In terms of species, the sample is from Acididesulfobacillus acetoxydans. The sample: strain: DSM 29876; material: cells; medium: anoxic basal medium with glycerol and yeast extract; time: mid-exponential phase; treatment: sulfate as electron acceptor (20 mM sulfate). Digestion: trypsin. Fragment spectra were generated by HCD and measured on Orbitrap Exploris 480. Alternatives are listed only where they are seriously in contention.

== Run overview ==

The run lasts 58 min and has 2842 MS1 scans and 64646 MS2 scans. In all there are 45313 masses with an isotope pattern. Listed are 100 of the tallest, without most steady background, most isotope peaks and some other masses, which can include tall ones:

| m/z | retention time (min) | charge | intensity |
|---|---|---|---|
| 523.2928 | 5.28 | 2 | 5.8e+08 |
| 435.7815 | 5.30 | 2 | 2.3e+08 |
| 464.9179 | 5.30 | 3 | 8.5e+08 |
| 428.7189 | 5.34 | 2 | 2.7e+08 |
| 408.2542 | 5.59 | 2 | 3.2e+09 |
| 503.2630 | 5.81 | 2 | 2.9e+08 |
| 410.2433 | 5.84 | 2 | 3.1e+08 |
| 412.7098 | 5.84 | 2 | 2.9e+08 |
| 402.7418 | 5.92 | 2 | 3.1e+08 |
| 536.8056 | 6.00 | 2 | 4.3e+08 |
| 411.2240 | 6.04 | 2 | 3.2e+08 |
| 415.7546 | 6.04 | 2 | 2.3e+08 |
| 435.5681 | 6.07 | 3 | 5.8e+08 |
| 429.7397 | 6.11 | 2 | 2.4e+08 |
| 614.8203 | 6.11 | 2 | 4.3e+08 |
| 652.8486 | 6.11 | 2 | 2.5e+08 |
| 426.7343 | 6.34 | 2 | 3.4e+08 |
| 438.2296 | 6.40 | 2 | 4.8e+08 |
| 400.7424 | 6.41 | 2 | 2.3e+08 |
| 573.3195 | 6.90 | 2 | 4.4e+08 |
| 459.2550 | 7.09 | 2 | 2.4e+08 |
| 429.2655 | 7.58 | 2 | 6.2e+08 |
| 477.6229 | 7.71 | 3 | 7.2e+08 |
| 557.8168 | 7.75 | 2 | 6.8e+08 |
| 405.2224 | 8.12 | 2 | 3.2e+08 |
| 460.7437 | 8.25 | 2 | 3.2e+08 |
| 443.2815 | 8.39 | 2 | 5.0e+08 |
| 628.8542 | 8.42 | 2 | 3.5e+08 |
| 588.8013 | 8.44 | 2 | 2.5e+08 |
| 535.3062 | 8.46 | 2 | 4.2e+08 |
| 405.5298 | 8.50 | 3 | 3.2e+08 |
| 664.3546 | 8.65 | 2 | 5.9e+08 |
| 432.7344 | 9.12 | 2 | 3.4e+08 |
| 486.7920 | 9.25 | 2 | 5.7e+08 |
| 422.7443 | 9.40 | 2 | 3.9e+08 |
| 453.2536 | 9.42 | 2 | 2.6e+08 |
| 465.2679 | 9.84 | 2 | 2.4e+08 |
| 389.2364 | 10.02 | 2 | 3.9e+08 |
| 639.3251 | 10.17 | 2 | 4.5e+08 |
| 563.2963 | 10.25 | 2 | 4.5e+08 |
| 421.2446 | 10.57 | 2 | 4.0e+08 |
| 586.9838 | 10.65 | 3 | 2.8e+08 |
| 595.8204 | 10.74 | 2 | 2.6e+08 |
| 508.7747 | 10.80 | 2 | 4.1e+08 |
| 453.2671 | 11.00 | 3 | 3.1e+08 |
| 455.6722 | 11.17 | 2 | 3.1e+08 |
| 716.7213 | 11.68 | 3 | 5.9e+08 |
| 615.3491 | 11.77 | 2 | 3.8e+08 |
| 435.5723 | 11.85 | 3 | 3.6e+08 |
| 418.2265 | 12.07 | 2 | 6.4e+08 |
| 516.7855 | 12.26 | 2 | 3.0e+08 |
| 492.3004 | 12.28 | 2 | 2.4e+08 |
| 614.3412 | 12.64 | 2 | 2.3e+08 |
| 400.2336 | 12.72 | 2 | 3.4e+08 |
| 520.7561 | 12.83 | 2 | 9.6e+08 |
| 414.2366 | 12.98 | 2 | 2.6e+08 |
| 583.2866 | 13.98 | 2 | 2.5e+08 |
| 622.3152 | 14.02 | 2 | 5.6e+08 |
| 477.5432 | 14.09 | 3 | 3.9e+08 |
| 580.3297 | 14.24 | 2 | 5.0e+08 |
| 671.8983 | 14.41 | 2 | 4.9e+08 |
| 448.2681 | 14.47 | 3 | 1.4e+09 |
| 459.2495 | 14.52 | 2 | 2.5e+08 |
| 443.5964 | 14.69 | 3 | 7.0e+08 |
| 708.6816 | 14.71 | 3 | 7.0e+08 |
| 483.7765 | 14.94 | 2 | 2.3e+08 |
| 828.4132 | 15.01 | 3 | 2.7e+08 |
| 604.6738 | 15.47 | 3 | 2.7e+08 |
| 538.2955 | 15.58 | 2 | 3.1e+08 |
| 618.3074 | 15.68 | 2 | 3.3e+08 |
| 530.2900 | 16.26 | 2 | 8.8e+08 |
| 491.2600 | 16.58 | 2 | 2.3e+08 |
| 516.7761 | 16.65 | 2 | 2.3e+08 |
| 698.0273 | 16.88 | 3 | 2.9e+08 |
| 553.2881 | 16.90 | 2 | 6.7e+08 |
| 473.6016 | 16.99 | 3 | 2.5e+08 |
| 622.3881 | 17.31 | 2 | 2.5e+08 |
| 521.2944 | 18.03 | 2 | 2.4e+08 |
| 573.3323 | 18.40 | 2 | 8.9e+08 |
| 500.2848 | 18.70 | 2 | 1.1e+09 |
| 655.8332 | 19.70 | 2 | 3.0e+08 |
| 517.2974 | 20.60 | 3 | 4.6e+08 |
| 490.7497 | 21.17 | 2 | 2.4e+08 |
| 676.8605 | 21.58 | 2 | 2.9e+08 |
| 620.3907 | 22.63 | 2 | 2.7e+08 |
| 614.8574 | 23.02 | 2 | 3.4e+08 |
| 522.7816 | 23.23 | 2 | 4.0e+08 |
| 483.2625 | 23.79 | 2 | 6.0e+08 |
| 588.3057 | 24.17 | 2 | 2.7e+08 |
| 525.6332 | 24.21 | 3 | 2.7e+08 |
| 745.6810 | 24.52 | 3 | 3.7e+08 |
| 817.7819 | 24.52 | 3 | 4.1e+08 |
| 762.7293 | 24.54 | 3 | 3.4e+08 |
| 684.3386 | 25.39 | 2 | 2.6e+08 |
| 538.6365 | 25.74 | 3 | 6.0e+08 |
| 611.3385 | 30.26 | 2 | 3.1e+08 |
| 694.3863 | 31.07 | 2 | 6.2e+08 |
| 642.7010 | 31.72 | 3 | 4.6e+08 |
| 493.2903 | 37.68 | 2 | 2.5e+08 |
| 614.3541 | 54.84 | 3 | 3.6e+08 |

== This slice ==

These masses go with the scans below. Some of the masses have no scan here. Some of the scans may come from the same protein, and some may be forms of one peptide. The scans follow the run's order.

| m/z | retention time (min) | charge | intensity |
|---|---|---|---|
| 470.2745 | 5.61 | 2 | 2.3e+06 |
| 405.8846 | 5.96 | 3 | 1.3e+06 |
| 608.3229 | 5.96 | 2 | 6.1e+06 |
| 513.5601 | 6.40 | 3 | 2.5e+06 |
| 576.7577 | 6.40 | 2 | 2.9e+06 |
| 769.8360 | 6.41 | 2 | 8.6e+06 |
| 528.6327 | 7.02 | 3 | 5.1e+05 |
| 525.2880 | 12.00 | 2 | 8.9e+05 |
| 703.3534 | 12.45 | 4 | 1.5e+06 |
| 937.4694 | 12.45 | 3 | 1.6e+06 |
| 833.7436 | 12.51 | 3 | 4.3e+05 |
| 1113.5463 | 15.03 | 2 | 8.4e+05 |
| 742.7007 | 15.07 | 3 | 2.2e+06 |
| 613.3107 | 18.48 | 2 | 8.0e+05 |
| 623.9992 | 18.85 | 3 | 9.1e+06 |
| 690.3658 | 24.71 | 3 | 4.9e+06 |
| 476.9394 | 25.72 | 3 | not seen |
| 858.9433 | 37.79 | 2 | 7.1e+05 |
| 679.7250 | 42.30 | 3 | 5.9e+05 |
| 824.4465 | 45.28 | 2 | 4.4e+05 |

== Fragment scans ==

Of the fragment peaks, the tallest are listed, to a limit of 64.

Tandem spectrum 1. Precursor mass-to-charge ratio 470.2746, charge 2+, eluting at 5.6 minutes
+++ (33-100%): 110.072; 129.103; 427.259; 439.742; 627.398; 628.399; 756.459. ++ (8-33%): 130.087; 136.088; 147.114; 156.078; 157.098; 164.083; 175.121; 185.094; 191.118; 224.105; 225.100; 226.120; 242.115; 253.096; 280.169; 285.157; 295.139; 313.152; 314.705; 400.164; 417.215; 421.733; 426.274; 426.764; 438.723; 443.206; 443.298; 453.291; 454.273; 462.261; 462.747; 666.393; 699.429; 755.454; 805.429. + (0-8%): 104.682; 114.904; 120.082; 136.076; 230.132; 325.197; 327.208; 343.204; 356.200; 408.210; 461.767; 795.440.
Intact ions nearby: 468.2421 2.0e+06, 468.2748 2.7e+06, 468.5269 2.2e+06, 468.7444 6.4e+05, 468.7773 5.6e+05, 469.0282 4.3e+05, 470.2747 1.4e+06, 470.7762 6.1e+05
What each peak is:
y1 +K: 147.11
y5: 627.40
y7 +GA: 755.45
y8 2+ +P: 426.76
b2 +SP: 185.09
b3 +G: 242.12
b4 +A: 313.15
y1-H2O: 129.10
y1-NH3: 130.09
b3-H2O: 224.11
b4-H2O: 295.14
a2: 157.10
a4: 285.16
parent-NH3 2+: 461.77
Peptide: SPGAPNIRK
Probability correct: 0.99
Other possibilities: none

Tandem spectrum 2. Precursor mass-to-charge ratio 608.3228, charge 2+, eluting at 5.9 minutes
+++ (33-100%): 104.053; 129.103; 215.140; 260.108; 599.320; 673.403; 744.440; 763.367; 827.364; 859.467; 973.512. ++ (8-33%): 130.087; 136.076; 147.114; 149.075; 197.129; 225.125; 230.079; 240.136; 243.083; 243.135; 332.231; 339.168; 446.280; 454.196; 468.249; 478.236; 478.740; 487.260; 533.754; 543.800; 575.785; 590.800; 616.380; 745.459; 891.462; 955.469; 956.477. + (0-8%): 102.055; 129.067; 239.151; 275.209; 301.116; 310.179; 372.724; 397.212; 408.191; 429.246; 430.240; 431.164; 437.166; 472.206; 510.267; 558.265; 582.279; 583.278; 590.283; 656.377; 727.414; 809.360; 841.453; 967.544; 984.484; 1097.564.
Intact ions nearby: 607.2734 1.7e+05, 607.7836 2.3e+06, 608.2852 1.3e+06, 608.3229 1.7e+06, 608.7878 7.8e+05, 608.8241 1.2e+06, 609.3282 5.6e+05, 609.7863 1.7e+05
What each peak is:
y1 +K: 147.11
y2 +K: 275.21
y3 +G: 332.23
y6 +GIN: 616.38
y7 +G: 673.40
y8 +A: 744.44
y8 2+: 372.72
y9 +D: 859.47
y9 2+: 430.24
y10 +N: 973.51
y10 2+: 487.26
y11 2+ +I: 543.80
b2 +EI: 243.14
b4 +ND: 472.21
y1-H2O: 129.10
y1-NH3: 130.09
y4-NH3: 429.25
y7-NH3: 656.38
y8-NH3: 727.41
y9-H2O: 841.45
y10-NH3: 956.48
b2-H2O: 225.13
b3-H2O: 339.17
b4-H2O: 454.20
a1: 102.06
a2: 215.14
parent-H2O 2+: 599.32
int(AG): 129.07
int(ND): 230.08
int(NDA): 301.12
Peptide: EINDAGGINGKK
Probability correct: 0.99
Other possibilities: none

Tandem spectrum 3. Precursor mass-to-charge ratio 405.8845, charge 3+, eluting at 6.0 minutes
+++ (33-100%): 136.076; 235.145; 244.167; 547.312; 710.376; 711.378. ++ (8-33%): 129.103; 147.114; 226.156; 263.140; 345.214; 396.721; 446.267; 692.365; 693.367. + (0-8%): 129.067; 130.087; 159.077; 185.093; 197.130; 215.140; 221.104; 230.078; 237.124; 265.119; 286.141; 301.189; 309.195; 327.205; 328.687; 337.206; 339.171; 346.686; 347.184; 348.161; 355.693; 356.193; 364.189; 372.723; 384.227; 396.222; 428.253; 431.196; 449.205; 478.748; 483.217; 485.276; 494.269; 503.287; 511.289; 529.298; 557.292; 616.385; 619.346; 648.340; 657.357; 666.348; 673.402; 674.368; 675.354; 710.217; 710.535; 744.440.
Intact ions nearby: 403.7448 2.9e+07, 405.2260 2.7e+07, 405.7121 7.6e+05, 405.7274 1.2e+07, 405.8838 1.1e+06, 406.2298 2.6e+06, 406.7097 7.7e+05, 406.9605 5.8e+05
The same neutral mass as scan 2, in a different charge state and at about the same time. The peaks in common include that scan's y1, y6, y7, y8 and y8 2+.
What each peak is:
y1 +K: 147.11
y6: 616.39
y7 +G: 673.40
y7 2+: 337.21
y8 +A: 744.44
y8 2+: 372.72
y1-H2O: 129.10
y1-NH3: 130.09
y10-NH3 2+: 478.75
b3-H2O: 339.17
a2: 215.14
Peptide: EINDAGGINGKK
Probability correct: 0.90
Other possibilities: none
Likely also present: VYTTTPK, 2+, precursor 405.23. Ions: y2 244.17, b2 263.14, y3 345.21, b3 364.19, y4 446.27, y5 547.31, y6 710.38

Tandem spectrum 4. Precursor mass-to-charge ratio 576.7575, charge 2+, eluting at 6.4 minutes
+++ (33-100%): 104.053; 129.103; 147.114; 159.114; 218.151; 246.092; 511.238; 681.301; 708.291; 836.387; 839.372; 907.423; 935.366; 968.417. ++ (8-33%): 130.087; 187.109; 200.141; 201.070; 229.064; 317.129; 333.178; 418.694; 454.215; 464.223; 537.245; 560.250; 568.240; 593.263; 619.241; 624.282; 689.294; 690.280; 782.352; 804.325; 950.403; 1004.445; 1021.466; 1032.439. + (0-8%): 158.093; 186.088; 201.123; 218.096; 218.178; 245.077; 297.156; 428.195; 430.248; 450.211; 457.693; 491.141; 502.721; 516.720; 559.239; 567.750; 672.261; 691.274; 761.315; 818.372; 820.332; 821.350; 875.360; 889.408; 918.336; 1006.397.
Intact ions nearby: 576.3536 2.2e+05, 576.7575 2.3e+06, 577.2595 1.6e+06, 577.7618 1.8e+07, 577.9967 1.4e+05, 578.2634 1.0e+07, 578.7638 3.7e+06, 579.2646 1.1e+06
What each peak is:
y1 +K: 147.11
y2 +A: 218.15
y3 +D: 333.18
y4 +M: 464.22
y5 +E: 593.26
y6 +D: 708.29
y7 +K: 836.39
y7 2+: 418.69
y8 +A: 907.42
y8 2+: 454.22
y9 +N: 1021.47
y9 2+: 511.24
b2 +MN: 246.09
b3 +A: 317.13
b5 +KD: 560.25
b6 +E: 689.29
b7 +M: 820.33
b8 +D: 935.37
b9 +A: 1006.40
y1-H2O: 129.10
y1-NH3: 130.09
y2-H2O: 200.14
y2-NH3: 201.12
y6-H2O: 690.28
y7-H2O: 818.37
y8-H2O: 889.41
y9-NH3: 1004.45
y9-NH3 2+: 502.72
b2-NH3: 229.06
b4-NH3: 428.20
b6-NH3: 672.26
b8-NH3: 918.34
a2: 218.10
parent-H2O 2+: 567.75
parent-NH3 2+: 568.24
int(NA-CO): 158.09
int(NA): 186.09
int(DE): 245.08
M immonium: 104.05
Peptide: MNAKDEMDAK
Probability correct: 0.99
Other possibilities: none

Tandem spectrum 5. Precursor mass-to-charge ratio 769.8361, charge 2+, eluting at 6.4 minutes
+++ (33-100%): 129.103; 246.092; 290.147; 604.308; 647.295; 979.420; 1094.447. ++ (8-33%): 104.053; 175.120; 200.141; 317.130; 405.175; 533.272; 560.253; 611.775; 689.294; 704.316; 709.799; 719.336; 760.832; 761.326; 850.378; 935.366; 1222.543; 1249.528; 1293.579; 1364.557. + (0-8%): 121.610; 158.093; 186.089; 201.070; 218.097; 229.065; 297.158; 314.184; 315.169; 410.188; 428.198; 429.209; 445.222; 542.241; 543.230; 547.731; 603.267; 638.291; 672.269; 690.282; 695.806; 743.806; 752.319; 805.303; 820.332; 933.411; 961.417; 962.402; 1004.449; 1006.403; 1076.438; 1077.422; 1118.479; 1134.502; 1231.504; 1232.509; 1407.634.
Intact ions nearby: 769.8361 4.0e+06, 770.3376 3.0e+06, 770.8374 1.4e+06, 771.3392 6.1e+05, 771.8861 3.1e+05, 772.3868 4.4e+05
Relative to scan 4, the neutral mass is about 386.16 Da heavier. The peaks in common include that scan's b2, b3, b5, b6, b7, b8 and b9. Moved by the same mass: scan 4's y1 to 533.27 (y4 here), y2 to 604.31 (y5 here), y3 to 719.34 (y6 here), y4 to 850.38 (y7 here), y5 to 979.42 (y8 here).
What each peak is:
y1 +R: 175.12
y2 +D: 290.15
y3 +D: 405.18
y4 +K: 533.27
y5 +A: 604.31
y6 +D: 719.34
y7 +M: 850.38
y8 +E: 979.42
y9 +D: 1094.45
y9 2+: 547.73
y10 +K: 1222.54
y10 2+: 611.78
y11 +A: 1293.58
y11 2+: 647.30
y12 +N: 1407.63
y12 2+: 704.32
b2 +MN: 246.09
b3 +A: 317.13
b4 +K: 445.22
b5 +D: 560.25
b6 +E: 689.29
b7 +M: 820.33
b8 +D: 935.37
b9 +A: 1006.40
b10 +K: 1134.50
b11 +D: 1249.53
b12 +D: 1364.56
y1-NH3: 158.09
y8-H2O: 961.42
y8-NH3: 962.40
y9-H2O: 1076.44
y9-NH3: 1077.42
y10-NH3 2+: 603.27
y11-H2O 2+: 638.29
y12-NH3 2+: 695.81
b2-NH3: 229.07
b4-NH3: 428.20
b5-H2O: 542.24
b5-NH3: 543.23
b6-NH3: 672.27
b11-NH3: 1232.51
a2: 218.10
parent-H2O 2+: 760.83
parent-NH3 2+: 761.33
int(NA): 186.09
int(AK): 200.14
int(NAK): 314.18
int(AKD): 315.17
int(NAKD): 429.21
M immonium: 104.05
Peptide: MNAKDEMDAKDDR
Probability correct: 0.99
Other possibilities: none

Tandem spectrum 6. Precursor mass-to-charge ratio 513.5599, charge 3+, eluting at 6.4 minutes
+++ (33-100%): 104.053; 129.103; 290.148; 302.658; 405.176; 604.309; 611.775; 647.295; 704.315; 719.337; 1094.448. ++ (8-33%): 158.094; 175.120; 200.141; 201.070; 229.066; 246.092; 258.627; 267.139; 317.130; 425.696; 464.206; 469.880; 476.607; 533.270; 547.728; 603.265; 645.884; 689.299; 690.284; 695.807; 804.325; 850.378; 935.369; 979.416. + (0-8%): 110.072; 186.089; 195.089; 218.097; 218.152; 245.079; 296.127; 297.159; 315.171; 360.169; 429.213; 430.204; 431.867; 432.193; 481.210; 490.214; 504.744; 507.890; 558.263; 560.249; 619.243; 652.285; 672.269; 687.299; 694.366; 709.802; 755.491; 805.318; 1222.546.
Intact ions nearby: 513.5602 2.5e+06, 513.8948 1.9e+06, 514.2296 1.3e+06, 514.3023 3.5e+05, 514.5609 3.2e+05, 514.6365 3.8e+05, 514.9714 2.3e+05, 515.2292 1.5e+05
Same neutral mass as scan 5, at another charge and at about the same time. Recurring here: that scan's y7, y8, y9, y9 2+, y10, y10 2+, y11 2+ and y12 2+.
What each peak is:
y1 +R: 175.12
y2 +D: 290.15
y3 +D: 405.18
y4 +K: 533.27
y4 2+: 267.14
y5 +A: 604.31
y5 2+: 302.66
y6 +D: 719.34
y6 2+: 360.17
y7 +M: 850.38
y7 2+: 425.70
y8 +E: 979.42
y8 2+: 490.21
y9 +D: 1094.45
y9 2+: 547.73
y10 +K: 1222.55
y10 2+: 611.78
y11 2+ +A: 647.30
y11 3+: 431.87
y12 2+ +N: 704.32
y12 3+: 469.88
b2 +MN: 246.09
b3 +A: 317.13
b5 +KD: 560.25
b6 +E: 689.30
b8 +MD: 935.37
y1-NH3: 158.09
y4-NH3 2+: 258.63
y8-H2O 2+: 481.21
y10-NH3 2+: 603.27
y12-NH3 2+: 695.81
b2-NH3: 229.07
b6-NH3: 672.27
a2: 218.10
parent-NH3 3+: 507.89
int(NA): 186.09
int(AK): 200.14
int(DE): 245.08
int(NAKD): 429.21
M immonium: 104.05
Peptide: MNAKDEMDAKDDR
Probability correct: 0.99
Other possibilities: none

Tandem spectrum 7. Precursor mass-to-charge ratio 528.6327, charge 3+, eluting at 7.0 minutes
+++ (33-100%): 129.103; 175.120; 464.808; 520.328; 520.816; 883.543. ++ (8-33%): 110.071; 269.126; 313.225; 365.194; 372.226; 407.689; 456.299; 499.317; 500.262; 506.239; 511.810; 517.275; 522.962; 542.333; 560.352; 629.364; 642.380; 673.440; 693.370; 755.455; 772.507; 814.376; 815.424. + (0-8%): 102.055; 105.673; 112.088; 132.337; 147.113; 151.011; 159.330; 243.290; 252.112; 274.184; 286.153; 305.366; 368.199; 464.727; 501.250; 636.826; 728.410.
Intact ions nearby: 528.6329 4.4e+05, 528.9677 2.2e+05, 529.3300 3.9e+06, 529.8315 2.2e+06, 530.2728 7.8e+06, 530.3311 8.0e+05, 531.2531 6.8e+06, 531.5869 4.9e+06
What each peak is:
y1 +K: 147.11
y4 +PGA: 372.23
y6 +GL: 542.33
y7 +S: 629.36
y9 +GE: 815.42
b3 +KAI: 313.23
y1-H2O: 129.10
parent-NH3 3+: 522.96
E immonium: 102.06
Peptide: KAIKEAQGESGLPGAK
Probability correct: 0.90
Other possibilities: none
Likely also present: ERVISGLKR, 2+, precursor 529.33. Ions: y1 175.12, b2 286.15, y5 560.35, y6 673.44, y7 772.51, b8 883.54

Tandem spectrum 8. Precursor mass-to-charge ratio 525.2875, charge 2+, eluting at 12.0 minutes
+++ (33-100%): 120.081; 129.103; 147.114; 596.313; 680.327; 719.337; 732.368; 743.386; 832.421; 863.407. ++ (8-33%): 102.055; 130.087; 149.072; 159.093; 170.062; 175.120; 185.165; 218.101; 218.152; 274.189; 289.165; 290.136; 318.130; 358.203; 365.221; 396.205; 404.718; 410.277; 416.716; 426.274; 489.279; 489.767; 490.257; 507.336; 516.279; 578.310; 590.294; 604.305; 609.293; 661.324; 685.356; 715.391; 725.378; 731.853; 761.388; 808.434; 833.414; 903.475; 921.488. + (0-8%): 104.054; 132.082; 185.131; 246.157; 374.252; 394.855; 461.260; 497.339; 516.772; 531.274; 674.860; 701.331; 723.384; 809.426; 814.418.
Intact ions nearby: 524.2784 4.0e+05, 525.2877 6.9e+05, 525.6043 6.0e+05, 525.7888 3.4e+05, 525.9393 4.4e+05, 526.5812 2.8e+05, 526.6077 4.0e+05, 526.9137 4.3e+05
What each peak is:
y1 +K: 147.11
y2 +A: 218.15
y3 +F: 365.22
y5 +ED: 609.29
y6 +A: 680.33
y7 +K: 808.43
y7 2+: 404.72
y8 2+ +L: 461.26
y9 2+ +G: 489.77
b7: 685.36
b8 +F: 832.42
b8 2+: 416.72
b9 +A: 903.48
y1-H2O: 129.10
y1-NH3: 130.09
y7-NH3 2+: 396.21
b8-H2O: 814.42
parent-H2O 2+: 516.28
parent-NH3 2+: 516.77
E immonium: 102.06
F immonium: 120.08
Peptide: AGLKAEDFAK
Probability correct: 0.99
Other possibilities: none

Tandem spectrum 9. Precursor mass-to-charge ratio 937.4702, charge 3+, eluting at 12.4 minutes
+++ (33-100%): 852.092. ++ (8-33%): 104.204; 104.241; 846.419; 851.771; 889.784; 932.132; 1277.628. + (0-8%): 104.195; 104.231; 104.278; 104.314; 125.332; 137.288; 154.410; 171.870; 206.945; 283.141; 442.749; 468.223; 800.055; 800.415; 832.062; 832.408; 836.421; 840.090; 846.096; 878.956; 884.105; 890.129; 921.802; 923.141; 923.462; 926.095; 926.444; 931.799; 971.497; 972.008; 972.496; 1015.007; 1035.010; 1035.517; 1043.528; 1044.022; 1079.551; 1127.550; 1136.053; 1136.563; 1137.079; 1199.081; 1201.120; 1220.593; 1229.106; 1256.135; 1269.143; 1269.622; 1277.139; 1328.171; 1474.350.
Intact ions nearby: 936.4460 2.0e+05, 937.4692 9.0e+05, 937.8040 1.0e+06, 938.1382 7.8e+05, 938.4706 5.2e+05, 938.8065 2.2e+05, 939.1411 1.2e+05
What each peak is:
y19 2+: 878.96
y21 2+ +GQ: 971.50
y22 2+ +S: 1015.01
y23 2+ +G: 1043.53
y25 2+ +NA: 1136.05
y28 2+ +PGQ: 1277.14
b11: 926.44
y23-NH3 2+: 1035.01
y25-NH3 2+: 1127.55
parent-NH3 3+: 931.80
parent-NH3 3+ 13C: 932.13
y21 2+ 13C: 972.01
y23-NH3 2+ 13C: 1035.52
Peptide: SGIPGQNAGSGQGSGGPGFTGRAPVNRGGGR
Probability correct: 0.60
Other possibilities: none

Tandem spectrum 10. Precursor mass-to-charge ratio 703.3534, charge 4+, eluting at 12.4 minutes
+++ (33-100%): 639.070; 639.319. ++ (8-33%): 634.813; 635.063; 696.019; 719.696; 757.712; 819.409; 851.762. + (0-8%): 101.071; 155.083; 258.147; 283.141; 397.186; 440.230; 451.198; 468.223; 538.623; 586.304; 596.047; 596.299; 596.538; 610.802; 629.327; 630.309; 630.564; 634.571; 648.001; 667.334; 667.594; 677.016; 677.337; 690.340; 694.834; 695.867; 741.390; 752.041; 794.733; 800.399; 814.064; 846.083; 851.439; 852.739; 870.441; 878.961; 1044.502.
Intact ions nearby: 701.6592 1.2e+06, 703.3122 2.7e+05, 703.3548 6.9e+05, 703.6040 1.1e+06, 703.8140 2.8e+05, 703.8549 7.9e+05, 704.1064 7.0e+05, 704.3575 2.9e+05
What each peak is:
y19 2+: 878.96
y19 3+: 586.30
y21 3+ +GQ: 648.00
y22 3+ +S: 677.02
y23 3+ +G: 696.02
y24 3+ +A: 719.70
y25 3+ +N: 757.71
y26 3+ +Q: 800.40
y27 3+ +G: 819.41
y28 3+ +P: 851.76
y28 4+: 639.07
b3 +SGI: 258.15
y15-NH3 2+: 741.39
y19-NH3 2+: 870.44
int(PGQ): 283.14
int(PGQN): 397.19
int(PGQNA): 468.22
Q immonium: 101.07
y28 4+ 13C: 639.32
Peptide: SGIPGQNAGSGQGSGGPGFTGRAPVNRGGGR
Probability correct: 0.90
Other possibilities: none

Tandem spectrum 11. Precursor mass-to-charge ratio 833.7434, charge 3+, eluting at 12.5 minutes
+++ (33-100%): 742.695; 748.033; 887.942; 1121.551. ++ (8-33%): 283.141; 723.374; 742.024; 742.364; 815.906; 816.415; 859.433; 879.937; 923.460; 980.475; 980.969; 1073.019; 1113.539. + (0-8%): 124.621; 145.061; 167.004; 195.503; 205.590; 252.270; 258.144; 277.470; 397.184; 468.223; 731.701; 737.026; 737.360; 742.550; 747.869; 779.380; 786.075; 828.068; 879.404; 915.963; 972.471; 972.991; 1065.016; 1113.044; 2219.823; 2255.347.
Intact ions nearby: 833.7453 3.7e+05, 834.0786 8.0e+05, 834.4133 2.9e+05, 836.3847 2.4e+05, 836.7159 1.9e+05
What each peak is:
y15 2+: 723.37
y17 2+ +GQ: 815.91
y18 2+ +S: 859.43
y19 2+ +G: 887.94
y20 2+ +A: 923.46
y21 2+ +N: 980.48
y23 2+ +GQ: 1073.02
y24 2+ +P: 1121.55
y24 3+: 748.03
b2 +SG: 145.06
b3 +I: 258.14
b22 2+: 972.47
y24-NH3 2+: 1113.04
parent-NH3 3+: 828.07
int(PGQ): 283.14
int(PGQN): 397.18
int(PGQNA): 468.22
y17 2+ 13C: 816.42
y21 2+ 13C: 980.97
Peptide: SGIPGQNAGSGQGSGGP[Oxidation]GFTGRAPVNR
Probability correct: 0.30
Other possibilities: none

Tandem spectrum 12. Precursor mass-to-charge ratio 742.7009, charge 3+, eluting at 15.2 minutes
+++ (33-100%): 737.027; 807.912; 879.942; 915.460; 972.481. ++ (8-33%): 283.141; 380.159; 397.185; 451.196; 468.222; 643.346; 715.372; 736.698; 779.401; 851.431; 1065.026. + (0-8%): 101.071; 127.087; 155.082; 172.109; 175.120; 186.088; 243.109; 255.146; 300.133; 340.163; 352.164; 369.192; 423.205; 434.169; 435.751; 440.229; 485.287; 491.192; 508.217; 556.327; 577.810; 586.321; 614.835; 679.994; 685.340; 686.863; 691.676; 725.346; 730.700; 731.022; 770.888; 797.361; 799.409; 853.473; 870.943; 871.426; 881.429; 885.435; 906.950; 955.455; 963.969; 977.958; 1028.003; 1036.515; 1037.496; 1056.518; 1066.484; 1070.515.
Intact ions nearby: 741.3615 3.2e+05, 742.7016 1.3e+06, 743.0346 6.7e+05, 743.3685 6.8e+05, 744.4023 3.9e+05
What each peak is:
y1 +R: 175.12
y4 +PVN: 485.29
y5 +A: 556.33
y8 2+ +TGR: 435.75
y11 2+ +PGF: 586.32
y12 2+ +G: 614.84
y13 2+ +G: 643.35
y14 2+ +S: 686.86
y15 2+ +G: 715.37
y16 2+ +Q: 779.40
y17 2+ +G: 807.91
y18 2+ +S: 851.43
y19 2+ +G: 879.94
y20 2+ +A: 915.46
y21 2+ +N: 972.48
y22 2+ +Q: 1036.52
y23 2+ +G: 1065.03
b2 +PG: 155.08
b3 +Q: 283.14
b4 +N: 397.19
b5 +A: 468.22
b9: 797.36
y8-NH3: 853.47
y11-NH3 2+: 577.81
y16-NH3 2+: 770.89
y19-H2O 2+: 870.94
y19-NH3 2+: 871.43
y20-NH3 2+: 906.95
y21-NH3 2+: 963.97
y22-NH3 2+: 1028.00
y23-NH3 2+: 1056.52
b4-NH3: 380.16
b5-NH3: 451.20
b6-NH3: 508.22
a2: 127.09
a3: 255.15
a4: 369.19
a5: 440.23
parent-H2O 3+: 736.70
parent-NH3 3+: 737.03
int(GQ): 186.09
int(QN): 243.11
int(GQN): 300.13
Q immonium: 101.07
Peptide: PGQNAGSGQGSGGPGFTGRAPVNR
Probability correct: 0.99
Other possibilities: none

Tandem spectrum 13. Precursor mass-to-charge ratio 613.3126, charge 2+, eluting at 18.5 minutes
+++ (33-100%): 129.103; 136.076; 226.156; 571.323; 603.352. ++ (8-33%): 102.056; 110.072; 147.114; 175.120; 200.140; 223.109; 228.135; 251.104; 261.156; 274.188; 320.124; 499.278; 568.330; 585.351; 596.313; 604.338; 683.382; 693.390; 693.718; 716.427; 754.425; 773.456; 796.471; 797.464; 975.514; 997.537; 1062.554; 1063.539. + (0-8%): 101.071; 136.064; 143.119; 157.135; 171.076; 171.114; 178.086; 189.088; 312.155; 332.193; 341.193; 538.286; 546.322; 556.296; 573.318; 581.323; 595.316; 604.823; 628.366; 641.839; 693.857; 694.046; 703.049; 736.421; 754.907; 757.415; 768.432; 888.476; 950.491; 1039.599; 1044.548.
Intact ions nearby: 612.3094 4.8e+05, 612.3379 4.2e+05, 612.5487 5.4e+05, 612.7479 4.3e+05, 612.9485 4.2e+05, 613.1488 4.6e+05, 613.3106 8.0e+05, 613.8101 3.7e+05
What each peak is:
y1 +K: 147.11
y3 +GG: 261.16
y4 +A: 332.19
y6 +TL: 546.32
y7 +G: 603.35
y8 +L: 716.43
y9 +G: 773.46
y10 +D: 888.48
y11 +S: 975.51
y12 +S: 1062.55
b2 +YS: 251.10
y1-H2O: 129.10
y12-H2O: 1044.55
b3-H2O: 320.12
a2: 223.11
int(GLG): 228.14
Y immonium: 136.08
Peptide: YSSDGLGTLAGGK
Probability correct: 0.99
Other possibilities: none

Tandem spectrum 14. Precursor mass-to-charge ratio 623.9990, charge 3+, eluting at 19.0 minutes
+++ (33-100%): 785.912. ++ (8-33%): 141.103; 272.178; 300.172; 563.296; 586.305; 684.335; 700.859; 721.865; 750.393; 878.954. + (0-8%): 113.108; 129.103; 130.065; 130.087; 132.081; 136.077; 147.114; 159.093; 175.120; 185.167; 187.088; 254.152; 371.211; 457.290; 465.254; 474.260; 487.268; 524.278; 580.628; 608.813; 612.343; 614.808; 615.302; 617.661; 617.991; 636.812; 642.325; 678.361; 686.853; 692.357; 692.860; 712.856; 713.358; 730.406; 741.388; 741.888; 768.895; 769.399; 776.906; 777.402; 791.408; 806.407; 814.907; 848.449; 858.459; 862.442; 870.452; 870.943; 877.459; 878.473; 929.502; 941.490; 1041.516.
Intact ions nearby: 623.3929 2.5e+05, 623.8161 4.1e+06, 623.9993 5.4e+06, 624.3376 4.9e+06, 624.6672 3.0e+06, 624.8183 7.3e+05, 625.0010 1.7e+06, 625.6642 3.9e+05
What each peak is:
y1 +K: 147.11
y4 +PGW: 487.27
y6 +SR: 730.41
y7 +Q: 858.46
y8 +A: 929.50
y8 2+: 465.25
y12 2+: 700.86
y13 2+ +V: 750.39
y14 2+ +A: 785.91
y14 3+: 524.28
y15 2+ +W: 878.95
y15 3+: 586.31
b2 +LW: 300.17
b3 +A: 371.21
b8: 941.49
b12 2+: 692.36
b14 2+ +PG: 769.40
b15 2+ +W: 862.44
y1-H2O: 129.10
y1-NH3: 130.09
y9-NH3: 1041.52
y13-H2O 2+: 741.39
y13-NH3 2+: 741.89
y14-H2O 2+: 776.91
y14-NH3 2+: 777.40
a2: 272.18
parent-H2O 3+: 617.99
W immonium: 159.09
b12 2+ 13C: 692.86
Peptide: LWAVGREEAQSRPGWK
Probability correct: 0.99
Other possibilities: none

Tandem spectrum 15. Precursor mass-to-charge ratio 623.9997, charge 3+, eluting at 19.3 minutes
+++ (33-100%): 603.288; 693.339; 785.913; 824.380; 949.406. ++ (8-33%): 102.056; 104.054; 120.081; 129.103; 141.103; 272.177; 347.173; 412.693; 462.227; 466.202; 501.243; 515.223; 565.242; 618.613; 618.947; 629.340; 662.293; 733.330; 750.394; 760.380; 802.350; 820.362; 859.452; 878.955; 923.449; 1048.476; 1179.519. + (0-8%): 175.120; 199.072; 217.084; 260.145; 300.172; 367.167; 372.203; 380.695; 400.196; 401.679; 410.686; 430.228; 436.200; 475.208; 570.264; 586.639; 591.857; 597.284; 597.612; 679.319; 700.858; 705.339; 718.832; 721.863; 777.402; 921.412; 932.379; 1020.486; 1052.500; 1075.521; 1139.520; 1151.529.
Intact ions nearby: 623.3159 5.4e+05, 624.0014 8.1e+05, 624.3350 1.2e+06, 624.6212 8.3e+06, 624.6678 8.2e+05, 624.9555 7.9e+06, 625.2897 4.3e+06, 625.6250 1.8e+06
Same precursor as scan 14 and at about the same time. Recurring here: that scan's b2, y12 2+, y13 2+, y14 2+ and y15 2+.
What each peak is:
y12 2+: 700.86
y13 2+ +V: 750.39
y14 2+ +A: 785.91
y15 2+ +W: 878.96
b2 +LW: 300.17
y1-H2O: 129.10
y3-H2O: 372.20
y14-NH3 2+: 777.40
a2: 272.18
E immonium: 102.06
Peptide: LWAVGREEAQSRPGWK
Probability correct: 0.90
Other possibilities: none
Likely also present: RQDDFASEVMKEM[Oxidation]NR, 3+, precursor 624.62. Ions: y1 175.12, b3 400.20, y3 436.20, b4 515.22, y4 565.24, b5 662.29, y5 693.34, b6 733.33, b7 820.36, y6 824.38, y7 923.45, b8 949.41, b9 1048.48, y9 1139.52, b10 1179.52

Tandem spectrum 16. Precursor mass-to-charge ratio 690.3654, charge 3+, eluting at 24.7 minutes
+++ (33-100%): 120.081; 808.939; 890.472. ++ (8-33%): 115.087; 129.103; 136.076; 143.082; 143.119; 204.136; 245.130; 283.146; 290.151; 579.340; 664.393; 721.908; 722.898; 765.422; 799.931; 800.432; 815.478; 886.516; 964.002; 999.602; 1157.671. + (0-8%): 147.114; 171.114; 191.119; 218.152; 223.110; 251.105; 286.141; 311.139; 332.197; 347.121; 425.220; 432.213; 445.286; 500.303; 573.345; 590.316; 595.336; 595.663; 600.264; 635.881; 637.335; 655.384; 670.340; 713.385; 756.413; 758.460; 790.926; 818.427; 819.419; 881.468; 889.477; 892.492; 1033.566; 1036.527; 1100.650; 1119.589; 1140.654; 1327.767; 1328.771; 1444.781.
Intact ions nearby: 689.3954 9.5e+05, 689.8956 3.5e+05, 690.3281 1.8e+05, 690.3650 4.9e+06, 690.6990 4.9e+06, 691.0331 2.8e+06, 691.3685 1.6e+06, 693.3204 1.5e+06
What each peak is:
y1 +K: 147.11
y2 +G: 204.14
y3 +Q: 332.20
y5 +QL: 573.35
y7 +GK: 758.46
y8 +G: 815.48
y9 +A: 886.52
y10 +L: 999.60
y10 2+: 500.30
y11 +T: 1100.65
y12 +G: 1157.67
y12 2+: 579.34
y13 2+ +L: 635.88
y14 +G: 1327.77
y14 2+: 664.39
y15 2+ +D: 721.91
y16 2+ +S: 765.42
y17 2+ +S: 808.94
y18 2+ +Y: 890.47
y19 2+ +F: 964.00
b2 +AA: 143.08
b3 +F: 290.15
y1-H2O: 129.10
y12-NH3: 1140.65
y14-H2O 2+: 655.38
y16-H2O 2+: 756.41
y17-H2O 2+: 799.93
y17-NH3 2+: 800.43
y18-H2O 2+: 881.47
a2: 115.09
int(GL-CO): 143.12
int(GL): 171.11
int(YS-CO): 223.11
int(YS): 251.11
int(FY-CO): 283.15
int(DGL): 286.14
int(FY): 311.14
int(SSDG): 347.12
F immonium: 120.08
Y immonium: 136.08
y14 13C: 1328.77
Peptide: AAFYSSDGLGTLAGGKQLQGK
Probability correct: 0.99
Other possibilities: none

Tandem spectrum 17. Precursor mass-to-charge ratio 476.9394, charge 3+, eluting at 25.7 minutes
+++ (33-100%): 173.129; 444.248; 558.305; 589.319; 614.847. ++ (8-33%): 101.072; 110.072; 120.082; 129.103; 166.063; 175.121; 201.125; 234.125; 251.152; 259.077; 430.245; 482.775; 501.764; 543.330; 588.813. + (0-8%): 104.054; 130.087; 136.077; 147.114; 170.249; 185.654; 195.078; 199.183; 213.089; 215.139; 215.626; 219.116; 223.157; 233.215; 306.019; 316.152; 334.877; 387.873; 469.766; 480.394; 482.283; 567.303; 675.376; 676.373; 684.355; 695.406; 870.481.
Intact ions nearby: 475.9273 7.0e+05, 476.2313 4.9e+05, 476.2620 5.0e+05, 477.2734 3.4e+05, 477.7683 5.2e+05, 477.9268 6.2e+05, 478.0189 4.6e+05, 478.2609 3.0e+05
What each peak is:
y1 +R: 175.12
y7 2+: 444.25
y8 2+ +D: 501.76
y9 2+ +L: 558.31
y10 2+ +I: 614.85
b2 +TV: 201.13
y5-NH3: 684.36
a2: 173.13
int(LDS): 316.15
Peptide: TVILDSVSPWRR
Probability correct: 0.90
Other possibilities: none

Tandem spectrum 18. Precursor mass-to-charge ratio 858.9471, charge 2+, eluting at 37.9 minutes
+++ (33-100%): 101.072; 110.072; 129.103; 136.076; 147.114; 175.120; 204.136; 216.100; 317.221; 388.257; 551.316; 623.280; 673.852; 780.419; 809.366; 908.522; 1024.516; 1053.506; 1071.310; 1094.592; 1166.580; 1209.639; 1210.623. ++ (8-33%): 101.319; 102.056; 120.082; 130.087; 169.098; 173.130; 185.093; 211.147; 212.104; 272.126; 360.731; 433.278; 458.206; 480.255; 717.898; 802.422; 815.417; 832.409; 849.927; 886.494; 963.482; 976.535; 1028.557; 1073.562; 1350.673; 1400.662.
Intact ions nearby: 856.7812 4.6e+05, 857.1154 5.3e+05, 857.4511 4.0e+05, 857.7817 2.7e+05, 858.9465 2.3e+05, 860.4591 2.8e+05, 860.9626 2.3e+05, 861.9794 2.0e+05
What each peak is:
y1 +K: 147.11
y2 +G: 204.14
y3 +L: 317.22
y4 +A: 388.26
y5 +Y: 551.32
y8 +PFI: 908.52
y9 +W: 1094.59
y10 +D: 1209.64
y11 2+ +H: 673.85
b3 +VGD: 272.13
b6 +VHD: 623.28
b7 +W: 809.37
b10 +PFI: 1166.58
b12 +YA: 1400.66
y1-NH3: 130.09
a2: 129.10
parent-H2O 2+: 849.93
H immonium: 110.07
F immonium: 120.08
Y immonium: 136.08
Peptide: VGDVHDWPFIYALGK
Probability correct: 0.99
Other possibilities: none

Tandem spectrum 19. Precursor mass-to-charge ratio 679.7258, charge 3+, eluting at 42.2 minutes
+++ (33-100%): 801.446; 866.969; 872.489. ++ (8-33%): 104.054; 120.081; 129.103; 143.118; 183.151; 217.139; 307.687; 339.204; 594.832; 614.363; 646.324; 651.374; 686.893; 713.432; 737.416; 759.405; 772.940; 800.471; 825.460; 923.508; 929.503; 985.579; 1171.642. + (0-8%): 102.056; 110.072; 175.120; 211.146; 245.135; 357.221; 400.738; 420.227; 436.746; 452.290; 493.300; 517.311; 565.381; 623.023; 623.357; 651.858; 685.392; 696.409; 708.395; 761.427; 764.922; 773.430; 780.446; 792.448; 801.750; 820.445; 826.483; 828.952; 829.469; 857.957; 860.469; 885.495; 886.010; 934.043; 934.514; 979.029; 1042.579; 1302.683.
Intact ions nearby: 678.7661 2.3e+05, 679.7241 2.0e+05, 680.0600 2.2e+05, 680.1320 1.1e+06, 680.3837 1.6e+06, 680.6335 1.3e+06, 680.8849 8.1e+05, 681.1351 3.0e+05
What each peak is:
y1 +R: 175.12
y6: 713.43
y6 2+: 357.22
y7 +S: 800.47
y7 2+: 400.74
y8 +E: 929.50
y9 +L: 1042.58
y10 +E: 1171.64
y11 +M: 1302.68
y12 2+ +L: 708.40
y13 2+ +I: 764.92
y14 2+ +Q: 828.95
y15 2+ +I: 885.50
y16 2+ +P: 934.04
y16 3+: 623.02
y6-NH3: 696.41
y14-NH3 2+: 820.45
b17-NH3 2+: 923.51
a2: 143.12
int(PIQ): 339.20
int(LPIQ): 452.29
E immonium: 102.06
M immonium: 104.05
y16 3+ 13C: 623.36
Peptide: GLPIQILMELESPEAIKR
Probability correct: 0.99
Other possibilities: none
Likely also present: KYQPEIILMGATAIGRDVFPAVATR, 4+, precursor 680.13. Ions: b3 420.23, y5 517.31, y6 614.36, b5 646.32, b6 759.41, b7 872.49, b8 985.58

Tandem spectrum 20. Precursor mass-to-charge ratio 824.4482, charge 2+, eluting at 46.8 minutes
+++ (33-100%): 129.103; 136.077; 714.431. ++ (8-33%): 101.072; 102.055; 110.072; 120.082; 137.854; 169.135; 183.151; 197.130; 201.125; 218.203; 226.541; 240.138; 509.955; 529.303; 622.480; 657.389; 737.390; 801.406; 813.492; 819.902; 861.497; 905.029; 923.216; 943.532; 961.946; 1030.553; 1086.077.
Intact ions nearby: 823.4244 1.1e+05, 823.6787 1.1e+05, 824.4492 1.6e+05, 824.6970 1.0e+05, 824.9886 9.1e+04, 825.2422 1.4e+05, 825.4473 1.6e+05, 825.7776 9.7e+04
What each peak is: nothing assigned
Peptide: not identified

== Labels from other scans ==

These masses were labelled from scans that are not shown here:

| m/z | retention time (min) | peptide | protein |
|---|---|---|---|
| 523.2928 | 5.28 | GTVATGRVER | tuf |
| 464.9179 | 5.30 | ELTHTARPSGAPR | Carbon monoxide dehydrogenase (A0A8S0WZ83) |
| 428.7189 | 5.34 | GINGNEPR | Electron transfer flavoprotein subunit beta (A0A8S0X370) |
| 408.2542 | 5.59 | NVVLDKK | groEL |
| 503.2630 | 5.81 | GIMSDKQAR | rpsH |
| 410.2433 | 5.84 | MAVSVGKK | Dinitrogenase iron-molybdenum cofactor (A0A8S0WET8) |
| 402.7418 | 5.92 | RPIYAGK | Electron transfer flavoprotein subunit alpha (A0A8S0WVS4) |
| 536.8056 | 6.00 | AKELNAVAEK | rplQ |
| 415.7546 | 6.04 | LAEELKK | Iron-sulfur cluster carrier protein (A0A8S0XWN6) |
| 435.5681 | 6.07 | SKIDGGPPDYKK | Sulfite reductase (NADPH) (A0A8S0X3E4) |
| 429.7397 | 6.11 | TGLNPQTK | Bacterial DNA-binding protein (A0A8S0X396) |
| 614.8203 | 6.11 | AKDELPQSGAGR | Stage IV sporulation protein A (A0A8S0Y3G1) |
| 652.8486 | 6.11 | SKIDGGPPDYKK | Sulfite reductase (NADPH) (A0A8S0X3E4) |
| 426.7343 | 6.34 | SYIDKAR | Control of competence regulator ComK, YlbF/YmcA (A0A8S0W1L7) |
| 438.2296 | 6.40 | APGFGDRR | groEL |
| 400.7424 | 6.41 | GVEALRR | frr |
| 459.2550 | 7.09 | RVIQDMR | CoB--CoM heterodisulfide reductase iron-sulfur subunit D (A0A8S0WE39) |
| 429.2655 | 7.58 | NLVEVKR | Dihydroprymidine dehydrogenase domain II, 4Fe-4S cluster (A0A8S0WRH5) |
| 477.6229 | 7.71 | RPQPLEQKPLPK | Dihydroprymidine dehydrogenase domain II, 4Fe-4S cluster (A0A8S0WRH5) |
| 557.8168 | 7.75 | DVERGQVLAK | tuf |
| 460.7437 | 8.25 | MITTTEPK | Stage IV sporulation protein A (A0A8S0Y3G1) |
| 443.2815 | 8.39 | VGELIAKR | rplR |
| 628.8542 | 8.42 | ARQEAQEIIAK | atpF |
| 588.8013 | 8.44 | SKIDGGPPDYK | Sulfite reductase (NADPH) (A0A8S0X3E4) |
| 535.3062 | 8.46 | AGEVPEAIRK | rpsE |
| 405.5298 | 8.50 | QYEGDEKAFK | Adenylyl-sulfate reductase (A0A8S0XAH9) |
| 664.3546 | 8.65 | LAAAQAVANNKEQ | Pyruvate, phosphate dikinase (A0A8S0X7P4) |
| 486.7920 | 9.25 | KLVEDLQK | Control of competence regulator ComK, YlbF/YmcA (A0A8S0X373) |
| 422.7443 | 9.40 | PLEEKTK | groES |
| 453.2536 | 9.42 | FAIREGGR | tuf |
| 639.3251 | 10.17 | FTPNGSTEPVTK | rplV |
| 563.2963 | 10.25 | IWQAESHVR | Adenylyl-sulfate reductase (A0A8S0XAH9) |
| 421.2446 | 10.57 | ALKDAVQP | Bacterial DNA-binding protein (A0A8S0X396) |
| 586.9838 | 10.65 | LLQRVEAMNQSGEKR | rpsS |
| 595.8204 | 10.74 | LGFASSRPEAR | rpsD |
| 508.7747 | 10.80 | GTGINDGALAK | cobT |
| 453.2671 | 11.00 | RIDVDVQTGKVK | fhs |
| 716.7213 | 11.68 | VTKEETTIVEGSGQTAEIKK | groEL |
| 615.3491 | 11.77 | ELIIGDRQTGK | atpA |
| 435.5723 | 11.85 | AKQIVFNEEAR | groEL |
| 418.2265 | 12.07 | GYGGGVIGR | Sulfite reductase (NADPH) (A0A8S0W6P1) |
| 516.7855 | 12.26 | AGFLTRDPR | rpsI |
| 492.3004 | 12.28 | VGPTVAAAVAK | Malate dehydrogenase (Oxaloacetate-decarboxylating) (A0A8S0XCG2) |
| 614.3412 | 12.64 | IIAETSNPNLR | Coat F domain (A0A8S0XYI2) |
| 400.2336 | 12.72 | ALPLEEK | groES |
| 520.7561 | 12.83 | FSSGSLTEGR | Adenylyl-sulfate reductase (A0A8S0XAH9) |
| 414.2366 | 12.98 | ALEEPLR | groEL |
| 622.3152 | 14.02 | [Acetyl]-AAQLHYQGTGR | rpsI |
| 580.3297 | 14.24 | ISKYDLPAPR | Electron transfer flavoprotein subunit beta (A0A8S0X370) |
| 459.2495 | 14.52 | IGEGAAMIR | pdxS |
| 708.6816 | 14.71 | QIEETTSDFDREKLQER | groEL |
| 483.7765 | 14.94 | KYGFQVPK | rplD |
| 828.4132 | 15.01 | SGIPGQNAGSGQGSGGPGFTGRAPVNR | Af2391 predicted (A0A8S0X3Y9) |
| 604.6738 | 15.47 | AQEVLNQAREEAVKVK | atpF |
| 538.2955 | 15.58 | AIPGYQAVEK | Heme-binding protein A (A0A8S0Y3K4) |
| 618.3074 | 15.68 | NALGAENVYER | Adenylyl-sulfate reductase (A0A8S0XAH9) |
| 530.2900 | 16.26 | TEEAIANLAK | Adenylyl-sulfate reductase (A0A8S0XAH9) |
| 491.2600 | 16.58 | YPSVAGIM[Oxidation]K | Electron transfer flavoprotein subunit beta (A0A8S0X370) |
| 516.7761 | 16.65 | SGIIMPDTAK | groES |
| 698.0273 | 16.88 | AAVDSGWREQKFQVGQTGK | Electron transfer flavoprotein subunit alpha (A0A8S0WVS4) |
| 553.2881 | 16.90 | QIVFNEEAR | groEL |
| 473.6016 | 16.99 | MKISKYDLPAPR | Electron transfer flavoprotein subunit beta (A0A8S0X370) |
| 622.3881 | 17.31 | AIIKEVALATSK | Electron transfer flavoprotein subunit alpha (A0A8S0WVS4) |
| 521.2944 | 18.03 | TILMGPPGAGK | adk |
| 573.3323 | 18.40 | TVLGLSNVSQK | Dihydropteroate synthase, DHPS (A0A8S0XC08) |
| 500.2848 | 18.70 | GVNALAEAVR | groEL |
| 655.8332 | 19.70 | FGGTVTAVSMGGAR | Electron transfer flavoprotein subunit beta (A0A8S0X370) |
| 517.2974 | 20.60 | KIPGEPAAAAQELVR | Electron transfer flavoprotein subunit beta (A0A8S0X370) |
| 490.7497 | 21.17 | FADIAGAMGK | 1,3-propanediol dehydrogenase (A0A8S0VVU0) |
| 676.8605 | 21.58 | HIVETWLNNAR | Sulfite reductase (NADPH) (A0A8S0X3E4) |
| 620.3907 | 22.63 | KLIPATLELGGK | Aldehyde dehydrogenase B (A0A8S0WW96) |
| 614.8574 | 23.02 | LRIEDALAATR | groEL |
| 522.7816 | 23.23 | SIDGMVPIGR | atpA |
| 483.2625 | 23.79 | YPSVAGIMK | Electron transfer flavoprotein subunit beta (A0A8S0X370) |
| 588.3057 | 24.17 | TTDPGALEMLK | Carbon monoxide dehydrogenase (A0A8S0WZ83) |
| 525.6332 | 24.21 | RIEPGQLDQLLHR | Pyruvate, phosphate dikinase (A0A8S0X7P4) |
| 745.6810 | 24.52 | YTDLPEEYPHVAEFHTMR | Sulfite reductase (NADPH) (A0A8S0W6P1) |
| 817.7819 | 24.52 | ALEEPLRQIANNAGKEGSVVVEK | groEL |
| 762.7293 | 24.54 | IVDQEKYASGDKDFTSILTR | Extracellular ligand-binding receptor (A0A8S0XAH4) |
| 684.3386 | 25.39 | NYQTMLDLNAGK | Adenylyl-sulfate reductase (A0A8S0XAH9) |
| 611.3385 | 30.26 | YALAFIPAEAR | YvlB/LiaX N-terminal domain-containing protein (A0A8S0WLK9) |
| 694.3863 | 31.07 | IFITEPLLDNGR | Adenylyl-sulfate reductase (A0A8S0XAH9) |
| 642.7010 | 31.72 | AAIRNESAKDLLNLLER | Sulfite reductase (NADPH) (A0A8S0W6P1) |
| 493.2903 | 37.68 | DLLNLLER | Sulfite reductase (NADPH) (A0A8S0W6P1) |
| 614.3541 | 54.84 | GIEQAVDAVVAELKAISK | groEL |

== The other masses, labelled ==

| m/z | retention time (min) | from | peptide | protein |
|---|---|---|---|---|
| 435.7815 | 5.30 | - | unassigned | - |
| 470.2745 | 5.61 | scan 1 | SPGAPNIRK | HTH-type transcriptional activator CmpR (A0A8S0W3Q0) |
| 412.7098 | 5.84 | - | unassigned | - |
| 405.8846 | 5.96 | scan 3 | EINDAGGINGKK | Leu/Ile/Val-binding protein family signature (A0A8S0XVU6) |
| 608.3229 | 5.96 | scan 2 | EINDAGGINGKK | Leu/Ile/Val-binding protein family signature (A0A8S0XVU6) |
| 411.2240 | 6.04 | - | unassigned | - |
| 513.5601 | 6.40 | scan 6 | MNAKDEMDAKDDR | Methyl-viologen-reducing hydrogenase, delta subunit (A0A8S0VYR2) |
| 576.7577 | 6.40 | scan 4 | MNAKDEMDAK | Methyl-viologen-reducing hydrogenase, delta subunit (A0A8S0VYR2) |
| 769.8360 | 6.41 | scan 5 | MNAKDEMDAKDDR | Methyl-viologen-reducing hydrogenase, delta subunit (A0A8S0VYR2) |
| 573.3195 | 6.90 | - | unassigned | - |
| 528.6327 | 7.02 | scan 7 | KAIKEAQGESGLPGAK | 3-hydroxy-3-methylglutaryl CoA synthase (A0A8S0WFN5) |
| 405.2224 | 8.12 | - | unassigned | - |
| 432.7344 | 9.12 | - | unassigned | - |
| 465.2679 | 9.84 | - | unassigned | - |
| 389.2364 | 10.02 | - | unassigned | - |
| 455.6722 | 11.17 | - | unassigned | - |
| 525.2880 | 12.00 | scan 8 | AGLKAEDFAK | 3-hydroxy-3-methylglutaryl CoA synthase (A0A8S0WFN5) |
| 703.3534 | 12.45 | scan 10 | SGIPGQNAGSGQGSGGPGFTGRAPVNRGGGR | Af2391 predicted (A0A8S0X3Y9) |
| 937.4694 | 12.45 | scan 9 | SGIPGQNAGSGQGSGGPGFTGRAPVNRGGGR (uncertain) | Af2391 predicted (A0A8S0X3Y9), if the peptide is right |
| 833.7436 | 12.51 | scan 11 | SGIPGQNAGSGQGSGGP[Oxidation]GFTGRAPVNR (only a guess) | Af2391 predicted (A0A8S0X3Y9), if the peptide is right |
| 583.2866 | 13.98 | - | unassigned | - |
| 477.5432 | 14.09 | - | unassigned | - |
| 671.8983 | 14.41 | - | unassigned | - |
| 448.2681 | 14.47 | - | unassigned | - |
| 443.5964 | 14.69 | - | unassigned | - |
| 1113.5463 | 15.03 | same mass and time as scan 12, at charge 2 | PGQNAGSGQGSGGPGFTGRAPVNR | Af2391 predicted (A0A8S0X3Y9) |
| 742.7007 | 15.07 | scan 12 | PGQNAGSGQGSGGPGFTGRAPVNR | Af2391 predicted (A0A8S0X3Y9) |
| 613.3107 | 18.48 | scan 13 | YSSDGLGTLAGGK | purH |
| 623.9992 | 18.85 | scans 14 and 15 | LWAVGREEAQSRPGWK | purH |
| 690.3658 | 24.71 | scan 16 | AAFYSSDGLGTLAGGKQLQGK | purH |
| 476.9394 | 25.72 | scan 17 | TVILDSVSPWRR | Acetyltransferase (A0A8S0W591) |
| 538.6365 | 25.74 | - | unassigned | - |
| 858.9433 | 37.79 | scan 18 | VGDVHDWPFIYALGK | Acetyltransferase (A0A8S0W591) |
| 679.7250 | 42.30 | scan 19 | GLPIQILMELESPEAIKR | HTH-type transcriptional activator CmpR (A0A8S0W3Q0) |
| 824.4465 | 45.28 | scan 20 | unassigned | - |

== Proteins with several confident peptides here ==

- Scans 1 and 19: 2 peptides of HTH-type transcriptional activator CmpR (DEACI_2559, A0A8S0W3Q0). These scans cover residues 212-229 and 308-316 of its 320 residues.
- Scans 4, 5 and 6: 2 peptides of Methyl-viologen-reducing hydrogenase, delta subunit (DEACI_4126, A0A8S0VYR2). These scans cover residues 1-13 of its 147 residues.
- Scans 7 and 8: 2 peptides of 3-hydroxy-3-methylglutaryl CoA synthase (DEACI_1865, A0A8S0WFN5). These scans cover residues 19-34 and 211-220 of its 471 residues.
- Scans 10 and 12: 2 peptides of Af2391 predicted (DEACI_1023, A0A8S0X3Y9). These scans cover residues 44-74 of its 82 residues. Scans 9 and 11 may belong here too.
- Scans 13, 14, 15 and 16: 3 peptides of Bifunctional purine biosynthesis protein PurH (purH, A0A8S0VWK8). These scans cover residues 223-243 and 348-363 of its 510 residues.
- Scans 17 and 18: 2 peptides of Acetyltransferase (DEACI_0230, A0A8S0W591). These scans cover residues 5-31 of its 163 residues.